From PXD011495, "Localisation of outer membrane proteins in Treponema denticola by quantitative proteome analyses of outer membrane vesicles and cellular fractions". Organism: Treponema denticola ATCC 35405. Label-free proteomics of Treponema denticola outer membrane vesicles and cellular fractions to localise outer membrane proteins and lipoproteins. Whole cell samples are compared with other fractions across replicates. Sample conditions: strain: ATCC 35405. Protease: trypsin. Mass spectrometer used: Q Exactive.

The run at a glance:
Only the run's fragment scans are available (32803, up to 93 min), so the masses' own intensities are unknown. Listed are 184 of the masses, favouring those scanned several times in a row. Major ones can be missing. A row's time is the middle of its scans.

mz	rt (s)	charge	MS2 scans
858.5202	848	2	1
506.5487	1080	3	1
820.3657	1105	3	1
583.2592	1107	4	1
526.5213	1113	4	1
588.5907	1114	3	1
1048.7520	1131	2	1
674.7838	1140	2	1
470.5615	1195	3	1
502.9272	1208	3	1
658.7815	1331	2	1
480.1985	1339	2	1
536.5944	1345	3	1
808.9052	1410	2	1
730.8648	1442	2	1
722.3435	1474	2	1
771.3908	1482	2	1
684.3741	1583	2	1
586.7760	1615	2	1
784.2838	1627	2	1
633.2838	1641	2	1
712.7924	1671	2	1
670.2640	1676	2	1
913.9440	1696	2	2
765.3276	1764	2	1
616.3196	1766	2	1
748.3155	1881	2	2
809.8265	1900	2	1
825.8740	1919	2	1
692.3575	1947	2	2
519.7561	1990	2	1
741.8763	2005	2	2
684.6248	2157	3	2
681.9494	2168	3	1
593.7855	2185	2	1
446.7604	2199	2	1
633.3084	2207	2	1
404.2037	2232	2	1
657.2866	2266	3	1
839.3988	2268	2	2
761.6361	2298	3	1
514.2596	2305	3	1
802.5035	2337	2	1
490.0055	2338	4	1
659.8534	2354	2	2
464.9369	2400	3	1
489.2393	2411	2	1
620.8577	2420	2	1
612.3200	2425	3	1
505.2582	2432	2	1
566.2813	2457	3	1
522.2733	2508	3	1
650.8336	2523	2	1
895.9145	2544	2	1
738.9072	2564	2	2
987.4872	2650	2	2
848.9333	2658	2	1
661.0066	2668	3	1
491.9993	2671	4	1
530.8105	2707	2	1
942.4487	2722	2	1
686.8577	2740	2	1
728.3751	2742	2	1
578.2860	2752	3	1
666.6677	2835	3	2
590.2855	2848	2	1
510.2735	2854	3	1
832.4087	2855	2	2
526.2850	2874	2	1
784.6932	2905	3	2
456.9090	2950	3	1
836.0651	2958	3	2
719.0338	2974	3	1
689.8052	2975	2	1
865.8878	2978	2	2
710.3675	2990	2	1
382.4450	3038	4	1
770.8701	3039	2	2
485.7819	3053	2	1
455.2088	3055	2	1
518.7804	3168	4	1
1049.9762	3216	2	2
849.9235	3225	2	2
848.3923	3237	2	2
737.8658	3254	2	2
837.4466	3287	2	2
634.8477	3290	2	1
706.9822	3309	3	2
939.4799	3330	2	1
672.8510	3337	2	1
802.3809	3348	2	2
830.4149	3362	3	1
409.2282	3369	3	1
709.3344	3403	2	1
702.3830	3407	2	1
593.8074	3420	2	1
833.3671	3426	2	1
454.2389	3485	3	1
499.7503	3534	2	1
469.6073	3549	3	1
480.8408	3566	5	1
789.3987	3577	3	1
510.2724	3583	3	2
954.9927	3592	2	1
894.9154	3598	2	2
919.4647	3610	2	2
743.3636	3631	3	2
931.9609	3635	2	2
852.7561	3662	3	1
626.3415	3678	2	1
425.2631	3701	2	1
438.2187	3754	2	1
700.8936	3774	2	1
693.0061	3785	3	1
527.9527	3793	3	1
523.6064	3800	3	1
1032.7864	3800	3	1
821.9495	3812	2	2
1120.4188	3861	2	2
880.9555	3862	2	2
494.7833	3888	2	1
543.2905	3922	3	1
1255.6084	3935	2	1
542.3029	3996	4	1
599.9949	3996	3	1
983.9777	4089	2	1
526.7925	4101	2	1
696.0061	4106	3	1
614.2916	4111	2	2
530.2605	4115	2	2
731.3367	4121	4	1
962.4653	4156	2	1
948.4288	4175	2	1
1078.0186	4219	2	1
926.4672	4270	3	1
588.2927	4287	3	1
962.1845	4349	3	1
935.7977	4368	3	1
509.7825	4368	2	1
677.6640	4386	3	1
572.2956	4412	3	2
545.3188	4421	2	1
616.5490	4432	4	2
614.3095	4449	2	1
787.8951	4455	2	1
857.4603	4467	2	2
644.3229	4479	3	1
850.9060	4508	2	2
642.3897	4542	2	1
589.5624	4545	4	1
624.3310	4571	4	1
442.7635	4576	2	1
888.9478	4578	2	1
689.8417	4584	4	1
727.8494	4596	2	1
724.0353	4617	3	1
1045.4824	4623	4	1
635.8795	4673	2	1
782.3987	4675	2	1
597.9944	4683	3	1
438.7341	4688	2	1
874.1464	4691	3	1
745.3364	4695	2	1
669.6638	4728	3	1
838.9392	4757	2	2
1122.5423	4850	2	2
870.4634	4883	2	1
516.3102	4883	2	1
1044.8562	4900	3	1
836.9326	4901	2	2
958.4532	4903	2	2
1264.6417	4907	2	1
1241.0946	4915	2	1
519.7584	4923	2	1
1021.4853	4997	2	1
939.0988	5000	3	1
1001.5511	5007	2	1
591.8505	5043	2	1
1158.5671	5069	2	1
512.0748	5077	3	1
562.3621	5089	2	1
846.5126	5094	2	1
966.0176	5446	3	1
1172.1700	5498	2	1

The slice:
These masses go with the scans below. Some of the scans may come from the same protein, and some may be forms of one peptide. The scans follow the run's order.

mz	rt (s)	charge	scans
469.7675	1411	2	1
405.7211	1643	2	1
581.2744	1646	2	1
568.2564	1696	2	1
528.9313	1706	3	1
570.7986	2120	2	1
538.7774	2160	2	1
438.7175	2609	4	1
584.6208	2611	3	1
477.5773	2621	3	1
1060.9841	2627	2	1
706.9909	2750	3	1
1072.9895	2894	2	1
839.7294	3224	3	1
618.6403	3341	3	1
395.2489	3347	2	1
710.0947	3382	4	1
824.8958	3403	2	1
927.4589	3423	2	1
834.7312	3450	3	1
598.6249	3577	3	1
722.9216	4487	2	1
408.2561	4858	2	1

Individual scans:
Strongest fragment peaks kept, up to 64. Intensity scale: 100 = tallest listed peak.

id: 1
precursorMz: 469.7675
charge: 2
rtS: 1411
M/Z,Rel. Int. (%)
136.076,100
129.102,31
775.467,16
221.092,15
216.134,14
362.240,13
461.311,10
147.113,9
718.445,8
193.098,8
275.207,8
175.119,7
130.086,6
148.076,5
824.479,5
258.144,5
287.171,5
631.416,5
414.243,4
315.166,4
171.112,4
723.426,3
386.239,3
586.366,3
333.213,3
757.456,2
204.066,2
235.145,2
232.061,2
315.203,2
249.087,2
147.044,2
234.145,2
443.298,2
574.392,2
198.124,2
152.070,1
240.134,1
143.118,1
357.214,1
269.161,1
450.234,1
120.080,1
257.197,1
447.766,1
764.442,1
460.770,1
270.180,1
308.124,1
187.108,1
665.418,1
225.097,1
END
Top candidate: YGSGIVSKK
Certainty: 99%
Peak annotations: 136.076 [immonium Y], 129.102 [y1-18], 775.467 [y8], 221.092 [b2], 216.134 [internal SK], 362.240 [y3], 461.311 [y4], 147.113 [y1], 718.445 [y7], 193.098 [a2], 275.207 [y2], 130.086 [y1-17], 258.144 [internal SGI], 631.416 [y6], 315.166 [internal GSGI], 171.112 [internal GI], 757.456 [y8-18], 315.203 [internal VSK], 443.298 [y4-18], 574.392 [y5], 198.124 [internal SK-18], 240.134 [internal SGI-18], 143.118 [internal GI-28], 357.214 [internal SGIV], 257.197 [y2-18], 270.180 [internal GIV], 308.124 [b3], 187.108 [internal VS]

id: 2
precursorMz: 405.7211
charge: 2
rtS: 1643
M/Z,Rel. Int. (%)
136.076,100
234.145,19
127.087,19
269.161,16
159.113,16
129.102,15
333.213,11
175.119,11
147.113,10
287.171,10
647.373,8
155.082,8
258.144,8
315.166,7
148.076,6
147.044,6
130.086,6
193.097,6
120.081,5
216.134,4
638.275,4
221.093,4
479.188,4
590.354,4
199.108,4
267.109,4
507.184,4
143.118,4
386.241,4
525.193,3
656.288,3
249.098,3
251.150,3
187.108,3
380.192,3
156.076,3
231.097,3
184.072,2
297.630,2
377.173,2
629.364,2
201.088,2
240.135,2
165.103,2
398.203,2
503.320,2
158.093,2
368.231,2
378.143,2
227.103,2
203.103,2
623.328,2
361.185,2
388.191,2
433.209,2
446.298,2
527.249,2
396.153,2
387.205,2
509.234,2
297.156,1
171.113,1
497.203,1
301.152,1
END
Against scan 1, this peptide measures about 128.09 Da lighter. Shared peaks include that scan's b2 and y1. Moved by the same mass: that scan's y3 to 234.145 (y2 here), y4 to 333.213 (y3 here), y5 to 446.298 (y4 here), y6 to 503.320 (y5 here), y7 to 590.354 (y6 here).
Top candidate: YGSGIVSK
Certainty: 99%
Peak annotations: 136.076 [immonium Y], 234.145 [y2], 159.113 [internal VS-28], 129.102 [y1-18], 333.213 [y3], 147.113 [y1], 647.373 [y7], 258.144 [internal SGI], 315.166 [internal GSGI], 130.086 [y1-17], 193.097 [a2], 216.134 [y2-18], 221.093 [b2], 590.354 [y6], 143.118 [internal GI-28], 187.108 [internal VS], 629.364 [y7-18], 240.135 [internal SGI-18], 503.320 [y5], 446.298 [y4], 171.113 [internal GI]

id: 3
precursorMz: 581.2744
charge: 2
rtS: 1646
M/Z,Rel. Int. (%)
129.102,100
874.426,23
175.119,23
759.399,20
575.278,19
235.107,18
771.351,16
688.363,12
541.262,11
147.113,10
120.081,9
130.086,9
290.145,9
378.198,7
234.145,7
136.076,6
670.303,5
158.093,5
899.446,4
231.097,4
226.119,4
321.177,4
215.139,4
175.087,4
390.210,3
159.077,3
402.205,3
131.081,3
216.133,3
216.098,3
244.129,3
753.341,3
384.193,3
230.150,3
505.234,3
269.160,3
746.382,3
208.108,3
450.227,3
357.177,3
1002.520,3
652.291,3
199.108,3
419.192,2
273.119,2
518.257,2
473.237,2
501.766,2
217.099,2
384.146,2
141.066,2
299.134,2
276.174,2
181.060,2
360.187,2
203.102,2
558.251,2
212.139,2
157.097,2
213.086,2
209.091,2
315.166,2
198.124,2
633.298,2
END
Top candidate: DFKTEYGSSK
Certainty: 99%
Peak annotations: 129.102 [y1-18], 235.107 [a2], 771.351 [y7], 541.262 [y5], 147.113 [y1], 120.081 [immonium F], 130.086 [y1-17], 378.198 [y4], 234.145 [y2], 136.076 [immonium Y], 670.303 [y6], 899.446 [y8], 321.177 [y3], 216.133 [y2-18], 753.341 [y7-18], 450.227 [y8(2+)], 652.291 [y6-18], 360.187 [y4-18]
Apparently also in the isolation window: GTKDALGVEDR [z=2] - 159.077 [b2], 175.119 [y1], 290.145 [y2], 473.237 [b5], 518.257 [y4], 575.278 [y5], 688.363 [y6], 759.399 [y7], 874.426 [y8], 1002.520 [y9]

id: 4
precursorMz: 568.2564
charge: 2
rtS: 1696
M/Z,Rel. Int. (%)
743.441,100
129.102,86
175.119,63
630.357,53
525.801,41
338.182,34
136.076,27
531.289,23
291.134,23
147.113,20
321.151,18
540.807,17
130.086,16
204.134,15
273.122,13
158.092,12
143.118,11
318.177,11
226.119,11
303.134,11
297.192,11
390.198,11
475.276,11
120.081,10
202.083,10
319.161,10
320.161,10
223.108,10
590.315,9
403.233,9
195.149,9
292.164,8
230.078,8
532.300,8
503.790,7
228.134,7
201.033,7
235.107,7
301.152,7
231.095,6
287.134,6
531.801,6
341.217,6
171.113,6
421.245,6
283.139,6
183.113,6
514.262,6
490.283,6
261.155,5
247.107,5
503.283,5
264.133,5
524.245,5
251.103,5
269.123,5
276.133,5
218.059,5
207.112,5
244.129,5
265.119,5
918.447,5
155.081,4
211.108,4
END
Top candidate: GC[+57.0215]DNVSIADGK
Certainty: 90%
Peak annotations: 129.102 [y1-18], 147.113 [y1], 130.086 [y1-17], 204.134 [y2], 390.198 [y4], 319.161 [y3], 590.315 [y6], 301.152 [y3-18], 503.283 [y5], 218.059 [b2], 918.447 [y9]

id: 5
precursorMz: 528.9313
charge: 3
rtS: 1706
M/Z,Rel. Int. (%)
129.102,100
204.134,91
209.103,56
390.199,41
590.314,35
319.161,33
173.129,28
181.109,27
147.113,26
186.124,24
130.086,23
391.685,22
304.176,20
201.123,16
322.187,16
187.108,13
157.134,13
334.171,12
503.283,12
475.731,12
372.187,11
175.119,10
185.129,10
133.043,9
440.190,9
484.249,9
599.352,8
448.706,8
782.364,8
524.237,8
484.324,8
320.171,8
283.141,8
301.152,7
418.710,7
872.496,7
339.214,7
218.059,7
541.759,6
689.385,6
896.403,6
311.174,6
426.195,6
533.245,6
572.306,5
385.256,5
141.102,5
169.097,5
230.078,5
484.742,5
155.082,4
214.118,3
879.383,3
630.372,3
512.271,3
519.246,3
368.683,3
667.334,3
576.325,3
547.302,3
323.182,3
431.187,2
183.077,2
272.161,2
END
Relative to scan 4, the neutral mass is about 449.27 Da heavier. Recurring here: that scan's y1, y2, y3, y4, y5 and y6. Shifted by that mass: scan 4's b2 to 667.334 (b6 here).
Top candidate: HALKGC[+57.0215]DNVSIADGK
Certainty: 99%
Peak annotations: 129.102 [y1-18], 204.134 [y2], 209.103 [b2], 390.199 [y4], 590.314 [y6], 319.161 [y3], 173.129 [internal SI-28], 181.109 [a2], 147.113 [y1], 186.124 [y2-18], 130.086 [y1-17], 391.685 [b7(2+)], 304.176 [b3-18], 201.123 [internal SI], 322.187 [b3], 187.108 [y2-17], 157.134 [internal AL-28], 334.171 [b6(2+)], 503.283 [y5], 372.187 [y4-18], 185.129 [internal AL], 133.043 [immonium C(cam)], 440.190 [b8-17(2+)], 448.706 [b8(2+)], 782.364 [b7], 301.152 [y3-18], 218.059 [internal GC[+57.0215]], 541.759 [b10(2+)], 689.385 [y7], 896.403 [b8], 533.245 [b10-17(2+)], 572.306 [y6-18], 230.078 [internal DN], 214.118 [internal NV], 879.383 [b8-17], 667.334 [b6], 272.161 [internal SIA]

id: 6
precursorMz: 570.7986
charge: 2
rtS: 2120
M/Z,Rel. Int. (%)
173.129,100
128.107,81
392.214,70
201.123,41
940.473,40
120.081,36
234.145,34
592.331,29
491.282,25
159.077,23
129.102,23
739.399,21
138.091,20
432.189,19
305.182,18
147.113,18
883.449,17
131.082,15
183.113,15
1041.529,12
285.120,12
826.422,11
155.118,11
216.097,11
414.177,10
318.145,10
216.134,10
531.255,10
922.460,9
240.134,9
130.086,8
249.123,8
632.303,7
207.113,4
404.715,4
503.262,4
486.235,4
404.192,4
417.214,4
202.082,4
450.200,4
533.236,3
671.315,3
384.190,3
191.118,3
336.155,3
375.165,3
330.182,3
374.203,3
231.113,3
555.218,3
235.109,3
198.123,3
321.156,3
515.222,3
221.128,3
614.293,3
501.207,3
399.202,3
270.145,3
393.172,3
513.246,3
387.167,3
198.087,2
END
Top candidate: VTGGSFTVSASK
Certainty: 99%
Peak annotations: 173.129 [a2], 392.214 [y4], 201.123 [b2], 940.473 [y10], 120.081 [immonium F], 234.145 [y2], 592.331 [y6], 491.282 [y5], 159.077 [internal TG], 129.102 [y1-18], 739.399 [y7], 305.182 [y3], 147.113 [y1], 883.449 [y9], 131.082 [internal TG-28], 183.113 [b2-18], 1041.529 [y11], 216.097 [internal TGG], 318.145 [internal SFT-18], 216.134 [y2-18], 531.255 [b6-18], 922.460 [y10-18], 240.134 [b3-18], 130.086 [y1-17], 249.123 [internal FT], 632.303 [b7-18], 207.113 [internal SF-28], 404.715 [y8-18(2+)], 202.082 [internal GGS], 384.190 [b5-18], 336.155 [internal SFT], 374.203 [y4-18], 231.113 [internal FT-18], 235.109 [internal SF], 221.128 [internal FT-28], 198.087 [internal TGG-18]

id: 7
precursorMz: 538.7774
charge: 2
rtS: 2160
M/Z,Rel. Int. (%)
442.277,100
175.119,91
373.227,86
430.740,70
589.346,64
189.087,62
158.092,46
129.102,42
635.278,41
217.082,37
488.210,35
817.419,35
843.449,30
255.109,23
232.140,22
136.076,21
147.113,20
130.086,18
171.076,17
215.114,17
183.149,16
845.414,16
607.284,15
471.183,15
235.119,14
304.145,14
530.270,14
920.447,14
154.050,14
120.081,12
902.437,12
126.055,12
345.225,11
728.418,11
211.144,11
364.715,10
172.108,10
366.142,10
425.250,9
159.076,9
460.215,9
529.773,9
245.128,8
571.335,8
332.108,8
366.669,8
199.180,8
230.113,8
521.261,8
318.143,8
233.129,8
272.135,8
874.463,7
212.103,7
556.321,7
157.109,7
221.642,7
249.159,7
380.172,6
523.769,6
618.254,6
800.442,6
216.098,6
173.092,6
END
Top candidate: SEDRFPIGR
Certainty: 99%
Peak annotations: 442.277 [y4], 175.119 [y1], 373.227 [y6(2+)], 430.740 [y7(2+)], 589.346 [y5], 189.087 [a2], 158.092 [y1-17], 635.278 [b5], 217.082 [b2], 488.210 [b4], 817.419 [a7], 843.449 [y7-17], 232.140 [y2], 215.114 [y2-17], 183.149 [internal PI-28], 845.414 [b7], 607.284 [a5], 471.183 [b4-17], 530.270 [p-17(2+)], 120.081 [immonium F], 902.437 [b8], 345.225 [y3], 728.418 [y6-17], 211.144 [internal PI], 364.715 [y6-17(2+)], 425.250 [y4-17], 460.215 [a4], 529.773 [p-18(2+)], 245.128 [internal FP], 332.108 [b3], 366.669 [b6(2+)], 318.143 [b5(2+)], 272.135 [internal DR], 157.109 [y1-18], 221.642 [y4(2+)], 618.254 [b5-17]

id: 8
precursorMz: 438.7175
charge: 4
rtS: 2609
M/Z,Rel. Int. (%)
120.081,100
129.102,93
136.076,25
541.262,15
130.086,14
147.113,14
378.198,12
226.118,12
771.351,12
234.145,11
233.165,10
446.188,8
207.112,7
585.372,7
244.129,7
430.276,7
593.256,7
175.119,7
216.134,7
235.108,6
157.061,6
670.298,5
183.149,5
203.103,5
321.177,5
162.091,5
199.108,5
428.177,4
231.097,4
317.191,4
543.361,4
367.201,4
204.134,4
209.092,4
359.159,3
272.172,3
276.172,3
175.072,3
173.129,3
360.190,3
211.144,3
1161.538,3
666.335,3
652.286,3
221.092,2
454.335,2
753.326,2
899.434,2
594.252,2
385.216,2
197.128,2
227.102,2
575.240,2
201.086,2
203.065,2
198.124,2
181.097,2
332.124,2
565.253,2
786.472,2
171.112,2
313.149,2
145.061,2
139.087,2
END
Against scan 3, the neutral mass is about 590.31 Da heavier. Shared peaks include that scan's y1, y2, y3, y4, y5, y6 and y7.
Top candidate: LFSDKDFKTEYGSSK
Certainty: 99%
Peak annotations: 120.081 [immonium F], 129.102 [y1-18], 136.076 [immonium Y], 541.262 [y5], 130.086 [y1-17], 147.113 [y1], 378.198 [y4], 771.351 [y7], 234.145 [y2], 233.165 [a2], 446.188 [internal SDKD], 207.112 [internal FS-28], 244.129 [internal DK], 216.134 [y2-18], 235.108 [internal FS], 157.061 [internal SS-18], 670.298 [y6], 203.103 [internal TE-28], 321.177 [y3], 231.097 [internal TE], 359.159 [internal DKD], 276.172 [internal FK], 175.072 [internal SS], 360.190 [y4-18], 1161.538 [y10], 221.092 [internal YG], 203.065 [internal SD], 145.061 [internal GS]

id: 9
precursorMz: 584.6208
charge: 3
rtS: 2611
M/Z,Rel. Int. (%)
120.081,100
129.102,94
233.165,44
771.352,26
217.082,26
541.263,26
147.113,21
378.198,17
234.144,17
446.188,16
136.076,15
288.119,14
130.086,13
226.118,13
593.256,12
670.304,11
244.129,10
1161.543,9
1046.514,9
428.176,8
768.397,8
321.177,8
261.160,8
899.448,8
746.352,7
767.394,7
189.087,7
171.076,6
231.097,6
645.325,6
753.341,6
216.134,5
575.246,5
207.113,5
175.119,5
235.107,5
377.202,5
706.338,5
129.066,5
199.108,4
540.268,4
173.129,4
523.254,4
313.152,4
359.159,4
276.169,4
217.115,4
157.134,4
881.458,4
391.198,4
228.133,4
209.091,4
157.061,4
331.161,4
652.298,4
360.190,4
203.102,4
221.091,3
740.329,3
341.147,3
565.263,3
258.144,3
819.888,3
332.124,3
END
Same neutral mass as scan 8, at another charge and at about the same time. Recurring here: scan 8's y1, y2, y3, y4, y5, y6, y7 and y10.
Top candidate: LFSDKDFKTEYGSSK
Certainty: 99%
Peak annotations: 120.081 [immonium F], 129.102 [y1-18], 233.165 [a2], 771.352 [y7], 541.263 [y5], 147.113 [y1], 378.198 [y4], 234.144 [y2], 446.188 [internal SDKD], 136.076 [immonium Y], 130.086 [y1-17], 670.304 [y6], 244.129 [internal DK], 1161.543 [y10], 1046.514 [y9], 321.177 [y3], 261.160 [b2], 899.448 [y8], 746.352 [y13(2+)], 231.097 [internal TE], 645.325 [y11(2+)], 753.341 [y7-18], 216.134 [y2-18], 207.113 [internal FS-28], 235.107 [internal FS], 706.338 [b6], 523.254 [y5-18], 313.152 [internal SDK-18], 359.159 [internal DKD], 276.169 [internal FK], 391.198 [internal KDF], 331.161 [internal SDK], 652.298 [y6-18], 360.190 [y4-18], 203.102 [internal TE-28], 221.091 [internal YG], 819.888 [y14(2+)]

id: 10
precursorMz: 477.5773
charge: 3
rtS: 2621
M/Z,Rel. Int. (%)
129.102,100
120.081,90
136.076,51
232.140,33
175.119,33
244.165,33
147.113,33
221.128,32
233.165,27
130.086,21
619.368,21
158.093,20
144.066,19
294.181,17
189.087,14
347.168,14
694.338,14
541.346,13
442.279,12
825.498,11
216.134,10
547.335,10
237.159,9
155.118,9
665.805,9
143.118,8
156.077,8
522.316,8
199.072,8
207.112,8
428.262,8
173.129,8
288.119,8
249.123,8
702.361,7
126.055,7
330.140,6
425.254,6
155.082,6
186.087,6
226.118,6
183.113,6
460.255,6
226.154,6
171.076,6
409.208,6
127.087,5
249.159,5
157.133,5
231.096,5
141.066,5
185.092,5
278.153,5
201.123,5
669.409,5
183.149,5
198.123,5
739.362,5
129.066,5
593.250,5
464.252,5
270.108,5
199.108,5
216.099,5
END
Top candidate: DTSKLFSDKDFK
Certainty: 80%
Peak annotations: 129.102 [y1-18], 120.081 [immonium F], 147.113 [y1], 130.086 [y1-17], 294.181 [y2], 189.087 [a2], 199.072 [b2-18], 409.208 [y3], 739.362 [y6]

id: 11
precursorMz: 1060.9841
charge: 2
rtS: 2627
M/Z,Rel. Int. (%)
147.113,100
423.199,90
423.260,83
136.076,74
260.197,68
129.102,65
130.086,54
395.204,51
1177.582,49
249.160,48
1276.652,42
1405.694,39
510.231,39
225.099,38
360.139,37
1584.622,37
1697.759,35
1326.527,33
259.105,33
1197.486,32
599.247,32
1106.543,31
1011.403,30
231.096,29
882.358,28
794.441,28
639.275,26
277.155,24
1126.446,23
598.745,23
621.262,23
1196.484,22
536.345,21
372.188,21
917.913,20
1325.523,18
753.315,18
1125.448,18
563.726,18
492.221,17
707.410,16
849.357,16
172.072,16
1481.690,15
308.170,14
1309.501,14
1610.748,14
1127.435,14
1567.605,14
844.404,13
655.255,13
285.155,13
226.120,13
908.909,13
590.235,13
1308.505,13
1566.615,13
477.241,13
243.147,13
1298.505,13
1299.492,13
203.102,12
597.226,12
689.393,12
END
Top candidate: DGIHSENEENAESGNIYIK as its M+2 isotope
Certainty: 65%
Could also be: DGIHSENEEN[+0.9840]AESGNIYIK as its M+1 isotope (20%); DGIHSENEENAESGN[+0.9840]IYIK as its M+1 isotope (10%)
Peak annotations, taking the likeliest candidate: 147.113 [y1], 423.199 [b4], 423.260 [y3], 136.076 [immonium Y], 260.197 [y2], 129.102 [y1-18], 130.086 [y1-17], 395.204 [a4], 249.160 [internal IY-28], 510.231 [b5], 225.099 [internal HS], 1326.527 [b12 isotope], 259.105 [internal SGN], 1197.486 [b11 isotope], 599.247 [b11(2+) isotope], 1011.403 [b9], 882.358 [b8], 794.441 [y7], 639.275 [b6], 277.155 [internal IY], 1126.446 [b10 isotope], 598.745 [b11(2+)], 621.262 [b6-18], 1196.484 [b11], 536.345 [y4], 372.188 [internal SGNI], 1325.523 [b12], 753.315 [b7], 1125.448 [b10], 492.221 [b5-18], 707.410 [y6], 172.072 [internal GN], 308.170 [internal GIH], 1309.501 [b12-17 isotope], 285.155 [internal GNI], 908.909 [y16-17(2+)], 590.235 [b11-17(2+)], 1308.505 [b12-17]

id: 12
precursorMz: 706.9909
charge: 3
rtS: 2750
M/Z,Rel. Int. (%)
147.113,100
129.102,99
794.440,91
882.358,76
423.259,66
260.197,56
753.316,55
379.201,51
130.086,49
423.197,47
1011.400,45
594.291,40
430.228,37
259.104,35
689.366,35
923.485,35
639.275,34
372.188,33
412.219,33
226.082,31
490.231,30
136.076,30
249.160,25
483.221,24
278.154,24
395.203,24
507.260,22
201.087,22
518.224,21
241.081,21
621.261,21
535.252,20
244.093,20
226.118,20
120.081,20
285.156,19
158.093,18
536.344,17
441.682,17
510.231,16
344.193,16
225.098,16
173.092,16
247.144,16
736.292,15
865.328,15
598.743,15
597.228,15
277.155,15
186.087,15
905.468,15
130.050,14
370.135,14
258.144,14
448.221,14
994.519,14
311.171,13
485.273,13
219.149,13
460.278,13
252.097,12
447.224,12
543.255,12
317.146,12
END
Top candidate: DGIHSENEENAESGNIYIK
Certainty: 99%
Peak annotations: 147.113 [y1], 129.102 [y1-18], 794.440 [y7], 882.358 [b8], 423.259 [y3], 260.197 [y2], 753.316 [b7], 130.086 [y1-17], 423.197 [b4], 1011.400 [b9], 259.104 [internal SGN], 923.485 [y8], 639.275 [b6], 372.188 [internal SGNI], 226.082 [internal EN-18], 136.076 [immonium Y], 249.160 [internal IY-28], 395.203 [a4], 201.087 [internal AE], 621.261 [b6-18], 244.093 [internal EN], 285.156 [internal GNI], 158.093 [internal NA-28], 536.344 [y4], 441.682 [b8(2+)], 510.231 [b5], 225.098 [internal HS], 173.092 [internal AE-28], 736.292 [b7-17], 865.328 [b8-17], 598.743 [b11(2+)], 277.155 [internal IY], 186.087 [internal NA], 905.468 [y8-18], 258.144 [a3], 448.221 [internal GNIY], 994.519 [y9]

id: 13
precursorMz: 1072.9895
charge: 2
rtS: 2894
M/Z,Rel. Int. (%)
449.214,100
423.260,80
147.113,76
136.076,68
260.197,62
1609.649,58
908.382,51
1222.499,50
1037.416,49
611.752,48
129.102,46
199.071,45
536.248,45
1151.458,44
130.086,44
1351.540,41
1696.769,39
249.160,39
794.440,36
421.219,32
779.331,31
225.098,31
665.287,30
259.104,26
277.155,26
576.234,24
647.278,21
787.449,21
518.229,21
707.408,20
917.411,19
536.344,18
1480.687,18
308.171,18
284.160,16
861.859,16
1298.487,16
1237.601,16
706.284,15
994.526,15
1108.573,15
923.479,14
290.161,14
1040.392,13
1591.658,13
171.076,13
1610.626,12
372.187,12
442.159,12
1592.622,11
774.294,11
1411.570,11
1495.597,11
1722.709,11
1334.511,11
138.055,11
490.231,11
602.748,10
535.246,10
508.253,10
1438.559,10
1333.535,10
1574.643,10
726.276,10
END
Compared with scan 12, the neutral mass is about 26.01 Da heavier. The peaks in common include scan 12's y1, y2, y3, y4, y7, y8 and y9. Moved by the same mass: that scan's b4 to 449.214, b5 to 536.248, b6 to 665.287, b7 to 779.331, b8 to 908.382.
Top candidate: [+26.0157]-DGIHSENEENAESGNIYIK
Certainty: 80%
Peak annotations: 449.214 [b4], 423.260 [y3], 147.113 [y1], 136.076 [immonium Y], 260.197 [y2], 1609.649 [b15], 908.382 [b8], 1222.499 [b11], 1037.416 [b9], 611.752 [b11(2+)], 129.102 [y1-18], 199.071 [b2], 536.248 [b5], 1151.458 [b10], 130.086 [y1-17], 1351.540 [b12], 1696.769 [y15], 249.160 [internal IY-28], 794.440 [y7], 421.219 [a4], 779.331 [b7], 225.098 [internal HS], 665.287 [b6], 259.104 [internal SGN], 277.155 [internal IY], 576.234 [b10(2+)], 647.278 [b6-18], 518.229 [b5-18], 707.408 [y6], 917.411 [y16(2+)], 536.344 [y4], 1480.687 [y13], 308.171 [internal GIH], 284.160 [a3], 861.859 [b16(2+)], 1237.601 [y11], 994.526 [y9], 1108.573 [y10], 923.479 [y8], 171.076 [a2], 372.187 [internal SGNI], 1592.622 [b15-17], 1495.597 [b14], 1722.709 [b16], 1334.511 [b12-17], 602.748 [b11-18(2+)], 508.253 [a5], 1438.559 [b13], 1333.535 [b12-18]

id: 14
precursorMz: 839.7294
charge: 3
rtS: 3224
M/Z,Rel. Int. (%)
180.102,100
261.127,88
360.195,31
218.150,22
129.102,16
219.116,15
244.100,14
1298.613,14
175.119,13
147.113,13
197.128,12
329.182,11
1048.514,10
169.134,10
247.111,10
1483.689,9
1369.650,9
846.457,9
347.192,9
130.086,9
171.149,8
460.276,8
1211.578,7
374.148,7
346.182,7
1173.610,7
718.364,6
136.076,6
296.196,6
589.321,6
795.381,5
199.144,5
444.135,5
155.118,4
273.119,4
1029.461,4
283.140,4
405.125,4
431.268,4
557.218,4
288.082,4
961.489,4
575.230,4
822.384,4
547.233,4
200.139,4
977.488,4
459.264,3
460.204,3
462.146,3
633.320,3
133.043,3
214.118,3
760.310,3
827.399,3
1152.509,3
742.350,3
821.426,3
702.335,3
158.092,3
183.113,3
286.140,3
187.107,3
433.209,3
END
Top candidate: IM[+15.9949]VVSSDDGLNASYSDKEEIEAK as its M+1 isotope
Certainty: 99%
Peak annotations: 261.127 [b2], 360.195 [b3], 218.150 [y2], 129.102 [y1-18], 219.116 [internal M[+15.9949]V-28], 1298.613 [y11], 147.113 [y1], 197.128 [b2-64], 329.182 [y3-18], 1048.514 [y9], 247.111 [internal M[+15.9949]V], 1483.689 [y13], 1369.650 [y12], 846.457 [y7], 347.192 [y3], 130.086 [y1-17], 171.149 [internal VV-28], 460.276 [y4], 1211.578 [y10], 346.182 [internal M[+15.9949]VV], 718.364 [y6], 136.076 [immonium Y], 296.196 [b3-64], 589.321 [y5], 199.144 [internal VV], 273.119 [internal NAS], 1029.461 [y19(2+)], 405.125 [internal SSDD], 431.268 [a4], 288.082 [internal DDG], 961.489 [y8], 200.139 [y2-18], 459.264 [b4], 460.204 [internal SDKE], 827.399 [y15(2+)], 742.350 [y13(2+)], 286.140 [internal DGL], 187.107 [internal VS], 433.209 [internal M[+15.9949]VVS]

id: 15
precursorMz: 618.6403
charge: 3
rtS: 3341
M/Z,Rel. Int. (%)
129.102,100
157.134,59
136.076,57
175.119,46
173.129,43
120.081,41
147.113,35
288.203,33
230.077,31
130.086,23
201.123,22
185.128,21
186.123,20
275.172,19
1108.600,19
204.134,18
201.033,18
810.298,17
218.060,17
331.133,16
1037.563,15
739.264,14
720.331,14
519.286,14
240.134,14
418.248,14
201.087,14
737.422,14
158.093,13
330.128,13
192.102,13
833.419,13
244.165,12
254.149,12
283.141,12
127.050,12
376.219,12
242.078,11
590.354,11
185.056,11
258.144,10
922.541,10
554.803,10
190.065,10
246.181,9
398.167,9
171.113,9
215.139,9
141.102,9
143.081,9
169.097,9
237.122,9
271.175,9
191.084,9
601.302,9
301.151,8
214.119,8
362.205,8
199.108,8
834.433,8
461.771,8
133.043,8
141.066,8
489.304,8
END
Relative to scan 4, this peptide measures about 718.40 Da heavier. Shared peaks include that scan's b2, y1 and y2. Shifted by that mass: scan 4's y3 to 1037.563 (y10 here), y4 to 1108.600 (y11 here).
Top candidate: GC[+57.0215]DNVSIADGKFTLTAGK
Certainty: 99%
Peak annotations: 129.102 [y1-18], 120.081 [immonium F], 147.113 [y1], 130.086 [y1-17], 186.123 [y2-18], 275.172 [y3], 1108.600 [y11], 204.134 [y2], 218.060 [b2], 1037.563 [y10], 519.286 [y10(2+)], 737.422 [y7], 283.141 [internal NVS-18], 376.219 [y4], 590.354 [y6], 258.144 [y3-17], 922.541 [y9], 554.803 [y11(2+)], 190.065 [a2], 301.151 [internal NVS], 362.205 [internal FTL], 461.771 [y9(2+)], 133.043 [immonium C(cam)], 489.304 [y5]

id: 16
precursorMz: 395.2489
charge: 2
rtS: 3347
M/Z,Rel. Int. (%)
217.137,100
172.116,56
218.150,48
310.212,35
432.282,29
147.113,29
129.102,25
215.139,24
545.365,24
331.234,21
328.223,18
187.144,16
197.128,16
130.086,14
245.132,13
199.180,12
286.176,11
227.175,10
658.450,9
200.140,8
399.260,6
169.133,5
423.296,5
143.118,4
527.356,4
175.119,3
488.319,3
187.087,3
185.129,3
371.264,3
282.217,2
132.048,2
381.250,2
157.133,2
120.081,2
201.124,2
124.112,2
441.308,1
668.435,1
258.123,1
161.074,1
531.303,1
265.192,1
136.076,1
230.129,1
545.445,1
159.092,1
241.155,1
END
Top candidate: MLITLAK
Certainty: 99%
Peak annotations: 217.137 [a2], 218.150 [y2], 310.212 [internal LIT-18], 432.282 [y4], 147.113 [y1], 129.102 [y1-18], 215.139 [internal IT], 545.365 [y5], 331.234 [y3], 328.223 [internal LIT], 187.144 [internal IT-28], 197.128 [internal IT-18], 130.086 [y1-17], 245.132 [b2], 199.180 [internal LI-28], 286.176 [internal TLA], 227.175 [internal LI], 658.450 [y6], 200.140 [y2-18], 399.260 [internal ITLA], 527.356 [y5-18], 185.129 [internal LA], 157.133 [internal LA-28], 201.124 [y2-17], 441.308 [internal LITL]

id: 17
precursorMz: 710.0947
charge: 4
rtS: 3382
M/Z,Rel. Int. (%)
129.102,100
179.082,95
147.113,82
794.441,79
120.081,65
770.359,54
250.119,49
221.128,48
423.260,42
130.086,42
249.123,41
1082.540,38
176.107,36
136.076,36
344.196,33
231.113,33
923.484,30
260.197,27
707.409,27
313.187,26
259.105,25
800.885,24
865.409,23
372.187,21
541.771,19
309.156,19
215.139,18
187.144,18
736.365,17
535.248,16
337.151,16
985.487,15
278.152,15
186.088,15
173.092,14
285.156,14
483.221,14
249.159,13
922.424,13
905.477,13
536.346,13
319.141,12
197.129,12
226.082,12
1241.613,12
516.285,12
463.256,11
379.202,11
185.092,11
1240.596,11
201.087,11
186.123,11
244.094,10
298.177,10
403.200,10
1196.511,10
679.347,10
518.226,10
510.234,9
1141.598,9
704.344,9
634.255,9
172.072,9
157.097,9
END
Compared with scan 12, the neutral mass is about 718.40 Da heavier. Shared peaks include scan 12's y1, y2, y3, y4, y7 and y8. Moved by the same mass, divided by the ion's charge: scan 12's b4 to 1141.598 (b11 here), b8(2+) to 800.885 (b15(2+) here).
Top candidate: FTLTAGKDGIHSENEENAESGNIYIK
Certainty: 99%
Peak annotations: 129.102 [y1-18], 147.113 [y1], 794.441 [y7], 120.081 [immonium F], 221.128 [a2], 423.260 [y3], 130.086 [y1-17], 249.123 [b2], 136.076 [immonium Y], 344.196 [b3-18], 231.113 [b2-18], 923.484 [y8], 260.197 [y2], 707.409 [y6], 259.105 [internal SGN], 800.885 [b15(2+)], 865.409 [b16(2+)], 372.187 [internal AGKD], 215.139 [internal TL], 187.144 [internal TL-28], 736.365 [b14(2+)], 186.088 [internal NA], 173.092 [internal TA], 285.156 [internal GNI], 922.424 [b17(2+)], 905.477 [y8-18], 536.346 [y4], 197.129 [internal TL-18], 226.082 [internal EN-18], 516.285 [b5-18], 463.256 [b4], 201.087 [internal AE], 186.123 [internal GK], 244.094 [internal EN], 679.347 [b13(2+)], 1141.598 [b11], 172.072 [internal GN]

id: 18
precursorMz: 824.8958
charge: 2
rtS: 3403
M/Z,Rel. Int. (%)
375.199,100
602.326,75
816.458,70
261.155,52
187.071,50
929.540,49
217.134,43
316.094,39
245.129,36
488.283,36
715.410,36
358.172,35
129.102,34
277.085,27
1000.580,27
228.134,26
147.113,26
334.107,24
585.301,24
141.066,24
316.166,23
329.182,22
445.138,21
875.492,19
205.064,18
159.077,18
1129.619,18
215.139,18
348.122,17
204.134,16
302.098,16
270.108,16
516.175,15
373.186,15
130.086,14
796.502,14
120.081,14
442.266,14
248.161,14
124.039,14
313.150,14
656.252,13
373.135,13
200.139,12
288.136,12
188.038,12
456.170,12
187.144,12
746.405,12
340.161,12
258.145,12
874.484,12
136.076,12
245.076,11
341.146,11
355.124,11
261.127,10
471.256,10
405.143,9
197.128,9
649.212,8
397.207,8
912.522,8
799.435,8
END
Top candidate: ADEGM[+15.9949]EALTININGGK
Certainty: 99%
Peak annotations: 375.199 [y4], 602.326 [y6], 816.458 [y8], 261.155 [y3], 187.071 [b2], 929.540 [y9], 316.094 [internal EGM[+15.9949]-18], 488.283 [y5], 715.410 [y7], 358.172 [y4-17], 129.102 [y1-18], 277.085 [internal M[+15.9949]E], 1000.580 [y10], 228.134 [internal IN], 147.113 [y1], 334.107 [internal EGM[+15.9949]], 585.301 [y6-17], 329.182 [internal TIN], 205.064 [internal GM[+15.9949]], 159.077 [a2], 1129.619 [y11], 215.139 [internal LT], 348.122 [internal M[+15.9949]EA], 204.134 [y2], 302.098 [internal DEG], 130.086 [y1-17], 442.266 [internal LTIN], 656.252 [b7-64], 373.135 [b4], 200.139 [internal IN-28], 456.170 [b5-64], 187.144 [internal LT-28], 245.076 [internal DE], 355.124 [b4-18], 471.256 [y5-17], 405.143 [internal GM[+15.9949]EA], 197.128 [internal LT-18], 649.212 [b6], 912.522 [y9-17], 799.435 [y8-17]

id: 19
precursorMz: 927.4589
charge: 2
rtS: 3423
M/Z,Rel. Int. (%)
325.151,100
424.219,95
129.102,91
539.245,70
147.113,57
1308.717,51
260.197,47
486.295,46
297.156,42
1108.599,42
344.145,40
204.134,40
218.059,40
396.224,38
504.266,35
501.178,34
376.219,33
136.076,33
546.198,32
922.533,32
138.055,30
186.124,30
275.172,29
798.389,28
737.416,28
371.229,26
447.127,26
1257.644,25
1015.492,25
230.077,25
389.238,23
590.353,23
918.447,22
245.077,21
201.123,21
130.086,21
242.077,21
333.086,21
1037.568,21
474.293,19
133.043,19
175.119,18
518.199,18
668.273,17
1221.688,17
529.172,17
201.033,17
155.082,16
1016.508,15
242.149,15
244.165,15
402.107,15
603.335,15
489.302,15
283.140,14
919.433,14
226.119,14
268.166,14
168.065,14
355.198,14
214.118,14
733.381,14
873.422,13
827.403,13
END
The same neutral mass as scan 15, in a different charge state. Shared peaks include scan 15's y3, y4, y5, y6, y7, y9, y10 and y11.
Top candidate: GC[+57.0215]DNVSIADGKFTLTAGK
Certainty: 99%
Peak annotations: 129.102 [y1-18], 147.113 [y1], 1308.717 [y13], 1108.599 [y11], 204.134 [y2], 218.059 [b2], 376.219 [y4], 546.198 [b5], 922.533 [y9], 186.124 [y2-18], 275.172 [y3], 737.416 [y7], 371.229 [internal VSIA], 447.127 [b4], 590.353 [y6], 918.447 [p-18(2+)], 130.086 [y1-17], 333.086 [b3], 1037.568 [y10], 133.043 [immonium C(cam)], 518.199 [a5], 1221.688 [y12], 529.172 [b5-17], 489.302 [y5]

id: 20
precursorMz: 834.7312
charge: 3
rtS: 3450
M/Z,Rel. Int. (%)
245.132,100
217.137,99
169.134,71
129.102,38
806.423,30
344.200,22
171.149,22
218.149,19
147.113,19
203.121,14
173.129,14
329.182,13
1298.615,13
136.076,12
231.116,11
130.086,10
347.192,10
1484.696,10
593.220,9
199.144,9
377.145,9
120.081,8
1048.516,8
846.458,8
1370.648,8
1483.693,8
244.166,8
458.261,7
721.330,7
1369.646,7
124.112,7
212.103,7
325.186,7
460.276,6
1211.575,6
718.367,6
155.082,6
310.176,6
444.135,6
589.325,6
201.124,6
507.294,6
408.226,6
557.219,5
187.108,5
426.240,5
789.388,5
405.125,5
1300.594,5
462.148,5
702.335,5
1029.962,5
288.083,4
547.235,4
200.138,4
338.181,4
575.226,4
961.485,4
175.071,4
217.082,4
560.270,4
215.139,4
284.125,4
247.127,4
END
Top candidate: IMVVSSDDGLNASYSDKEEIEAK as its M+2 isotope
Certainty: 95%
Peak annotations: 245.132 [b2], 217.137 [a2], 129.102 [y1-18], 344.200 [b3], 171.149 [internal VV-28], 218.149 [y2], 147.113 [y1], 203.121 [internal MV-28], 329.182 [y3-18], 1298.615 [y11], 136.076 [immonium Y], 231.116 [internal MV], 130.086 [y1-17], 347.192 [y3], 1484.696 [y13 isotope], 199.144 [internal VV], 1048.516 [y9], 846.458 [y7], 1370.648 [y12 isotope], 1483.693 [y13], 1369.646 [y12], 460.276 [y4], 1211.575 [y10], 718.367 [y6], 589.325 [y5], 201.124 [y2-17], 187.108 [internal VS], 405.125 [internal SSDD], 288.083 [internal DDG], 200.138 [y2-18], 961.485 [y8], 175.071 [internal SS]

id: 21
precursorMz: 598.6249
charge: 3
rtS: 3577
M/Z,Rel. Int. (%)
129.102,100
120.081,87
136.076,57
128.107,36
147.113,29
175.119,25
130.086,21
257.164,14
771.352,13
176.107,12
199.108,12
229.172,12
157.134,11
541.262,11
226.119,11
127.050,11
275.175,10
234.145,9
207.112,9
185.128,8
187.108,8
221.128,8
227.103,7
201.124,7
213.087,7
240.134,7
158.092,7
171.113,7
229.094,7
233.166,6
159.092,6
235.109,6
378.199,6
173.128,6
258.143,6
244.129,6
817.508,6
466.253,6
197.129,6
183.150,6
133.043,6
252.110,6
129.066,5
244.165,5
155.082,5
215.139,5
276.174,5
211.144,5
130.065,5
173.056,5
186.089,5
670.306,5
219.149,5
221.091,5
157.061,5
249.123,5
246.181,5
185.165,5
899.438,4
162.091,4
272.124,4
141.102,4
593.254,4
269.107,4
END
Relative to scan 8, the neutral mass is about 42.01 Da heavier. Shared peaks include scan 8's y1, y2, y4, y5, y6 and y7.
Top candidate: [+42.0106]-LFSDKDFKTEYGSSK
Certainty: 85%
Peak annotations: 129.102 [y1-18], 120.081 [immonium F], 136.076 [immonium Y], 128.107 [a1], 147.113 [y1], 130.086 [y1-17], 771.352 [y7], 541.262 [y5], 275.175 [a2], 234.145 [y2], 378.199 [y4], 670.306 [y6]

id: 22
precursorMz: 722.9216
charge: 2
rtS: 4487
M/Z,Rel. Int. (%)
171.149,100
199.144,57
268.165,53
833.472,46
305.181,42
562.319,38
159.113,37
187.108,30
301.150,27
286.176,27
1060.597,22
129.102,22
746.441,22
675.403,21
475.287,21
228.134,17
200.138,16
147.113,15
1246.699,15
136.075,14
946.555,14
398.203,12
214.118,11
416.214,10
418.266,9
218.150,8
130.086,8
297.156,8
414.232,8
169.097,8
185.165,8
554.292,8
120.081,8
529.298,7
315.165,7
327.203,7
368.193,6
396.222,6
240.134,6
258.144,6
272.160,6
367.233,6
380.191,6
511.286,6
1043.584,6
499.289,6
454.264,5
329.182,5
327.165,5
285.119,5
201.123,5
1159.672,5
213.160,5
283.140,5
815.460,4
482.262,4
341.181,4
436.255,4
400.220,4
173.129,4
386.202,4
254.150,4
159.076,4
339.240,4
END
Top candidate: VVSVNLSALSGISAK
Certainty: 99%
Peak annotations: 171.149 [a2], 199.144 [b2], 268.165 [b3-18], 833.472 [y9], 305.181 [y3], 562.319 [y6], 159.113 [internal VS-28], 187.108 [internal VS], 301.150 [internal SVN], 286.176 [b3], 1060.597 [y11], 129.102 [y1-18], 746.441 [y8], 675.403 [y7], 475.287 [y5], 228.134 [internal NL], 200.138 [y2-18], 147.113 [y1], 1246.699 [y13], 946.555 [y10], 214.118 [internal VN], 418.266 [y4], 218.150 [y2], 130.086 [y1-17], 297.156 [internal NLS-18], 414.232 [internal SVNL], 169.097 [internal VS-18], 315.165 [internal NLS], 327.203 [internal VNL], 240.134 [internal LSG-18], 258.144 [internal LSG], 272.160 [internal LSA], 367.233 [b4-18], 499.289 [b5], 329.182 [internal ALSG], 201.123 [y2-17], 1159.672 [y12], 283.140 [internal SVN-18], 815.460 [y9-18], 482.262 [b5-17], 400.220 [internal VSVN], 386.202 [internal NLSA], 254.150 [internal LSA-18], 159.076 [internal SA]

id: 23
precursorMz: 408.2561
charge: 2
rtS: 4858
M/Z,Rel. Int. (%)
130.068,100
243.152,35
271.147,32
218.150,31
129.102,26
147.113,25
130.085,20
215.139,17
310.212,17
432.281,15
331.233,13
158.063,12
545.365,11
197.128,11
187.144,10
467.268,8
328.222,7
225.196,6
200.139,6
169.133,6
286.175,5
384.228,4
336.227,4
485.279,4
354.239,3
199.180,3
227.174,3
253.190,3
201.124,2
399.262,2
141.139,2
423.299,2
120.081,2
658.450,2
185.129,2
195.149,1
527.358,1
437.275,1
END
Relative to scan 16, the neutral mass is about 26.01 Da heavier. Recurring here: that scan's y1, y2, y3, y4, y5 and y6. Shifted by that mass: that scan's b2 to 271.147.
Top candidate: [+26.0157]-MLITLAK
Certainty: 90%
Peak annotations: 130.068 [a1], 243.152 [a2], 271.147 [b2], 218.150 [y2], 129.102 [y1-18], 147.113 [y1], 130.085 [y1-17], 215.139 [internal IT], 310.212 [internal LIT-18], 432.281 [y4], 331.233 [y3], 158.063 [b1], 545.365 [y5], 197.128 [internal IT-18], 187.144 [internal IT-28], 467.268 [b4-18], 328.222 [internal LIT], 200.139 [y2-18], 286.175 [internal TLA], 384.228 [b3], 485.279 [b4], 199.180 [internal LI-28], 227.174 [internal LI], 201.124 [y2-17], 399.262 [internal ITLA], 658.450 [y6], 185.129 [internal LA], 527.358 [y5-18]

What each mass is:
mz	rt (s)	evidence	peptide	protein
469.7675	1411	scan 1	YGSGIVSKK	Lipoprotein (Q73Q18)
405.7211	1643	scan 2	YGSGIVSK	Lipoprotein (Q73Q18)
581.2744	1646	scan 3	DFKTEYGSSK	Lipoprotein (Q73Q18)
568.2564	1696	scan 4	GC[+57.0215]DNVSIADGK	Lipoprotein (Q73Q18)
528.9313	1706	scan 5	HALKGC[+57.0215]DNVSIADGK	Lipoprotein (Q73Q18)
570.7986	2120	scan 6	VTGGSFTVSASK	Lipoprotein (Q73Q18)
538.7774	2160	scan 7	SEDRFPIGR	Lipoprotein (Q73Q18)
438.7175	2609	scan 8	LFSDKDFKTEYGSSK	Lipoprotein (Q73Q18)
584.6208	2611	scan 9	LFSDKDFKTEYGSSK	Lipoprotein (Q73Q18)
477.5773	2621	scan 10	DTSKLFSDKDFK (uncertain)	Lipoprotein (Q73Q18), if the peptide is right
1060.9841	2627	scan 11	DGIHSENEENAESGNIYIK as its M+2 isotope (uncertain)	Lipoprotein (Q73Q18)
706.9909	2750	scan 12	DGIHSENEENAESGNIYIK	Lipoprotein (Q73Q18)
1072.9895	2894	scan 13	[+26.0157]-DGIHSENEENAESGNIYIK (uncertain)	Lipoprotein (Q73Q18), if the peptide is right
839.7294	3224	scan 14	IM[+15.9949]VVSSDDGLNASYSDKEEIEAK as its M+1 isotope	Lipoprotein (Q73Q18)
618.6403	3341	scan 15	GC[+57.0215]DNVSIADGKFTLTAGK	Lipoprotein (Q73Q18)
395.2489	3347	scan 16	MLITLAK	Lipoprotein (Q73Q18)
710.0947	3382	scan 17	FTLTAGKDGIHSENEENAESGNIYIK	Lipoprotein (Q73Q18)
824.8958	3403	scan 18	ADEGM[+15.9949]EALTININGGK	Lipoprotein (Q73Q18)
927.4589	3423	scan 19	GC[+57.0215]DNVSIADGKFTLTAGK	Lipoprotein (Q73Q18)
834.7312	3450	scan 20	IMVVSSDDGLNASYSDKEEIEAK as its M+2 isotope	Lipoprotein (Q73Q18)
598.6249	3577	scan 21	[+42.0106]-LFSDKDFKTEYGSSK	Lipoprotein (Q73Q18)
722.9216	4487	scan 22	VVSVNLSALSGISAK	Lipoprotein (Q73Q18)
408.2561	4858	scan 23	[+26.0157]-MLITLAK	Lipoprotein (Q73Q18)

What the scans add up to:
- Scans 1, 2, 3, 4, 5, 6, 7, 8, 9, 11, 12, 14, 15, 16, 17, 18, 19, 20, 21, 22 and 23: 15 peptides of Lipoprotein (TDE_0626, Q73Q18). These scans cover residues 25-33, 49-78, 141-147, 191-199, 203-255 and 286-324 of its 504 residues. Scans 10 and 13 may belong here too.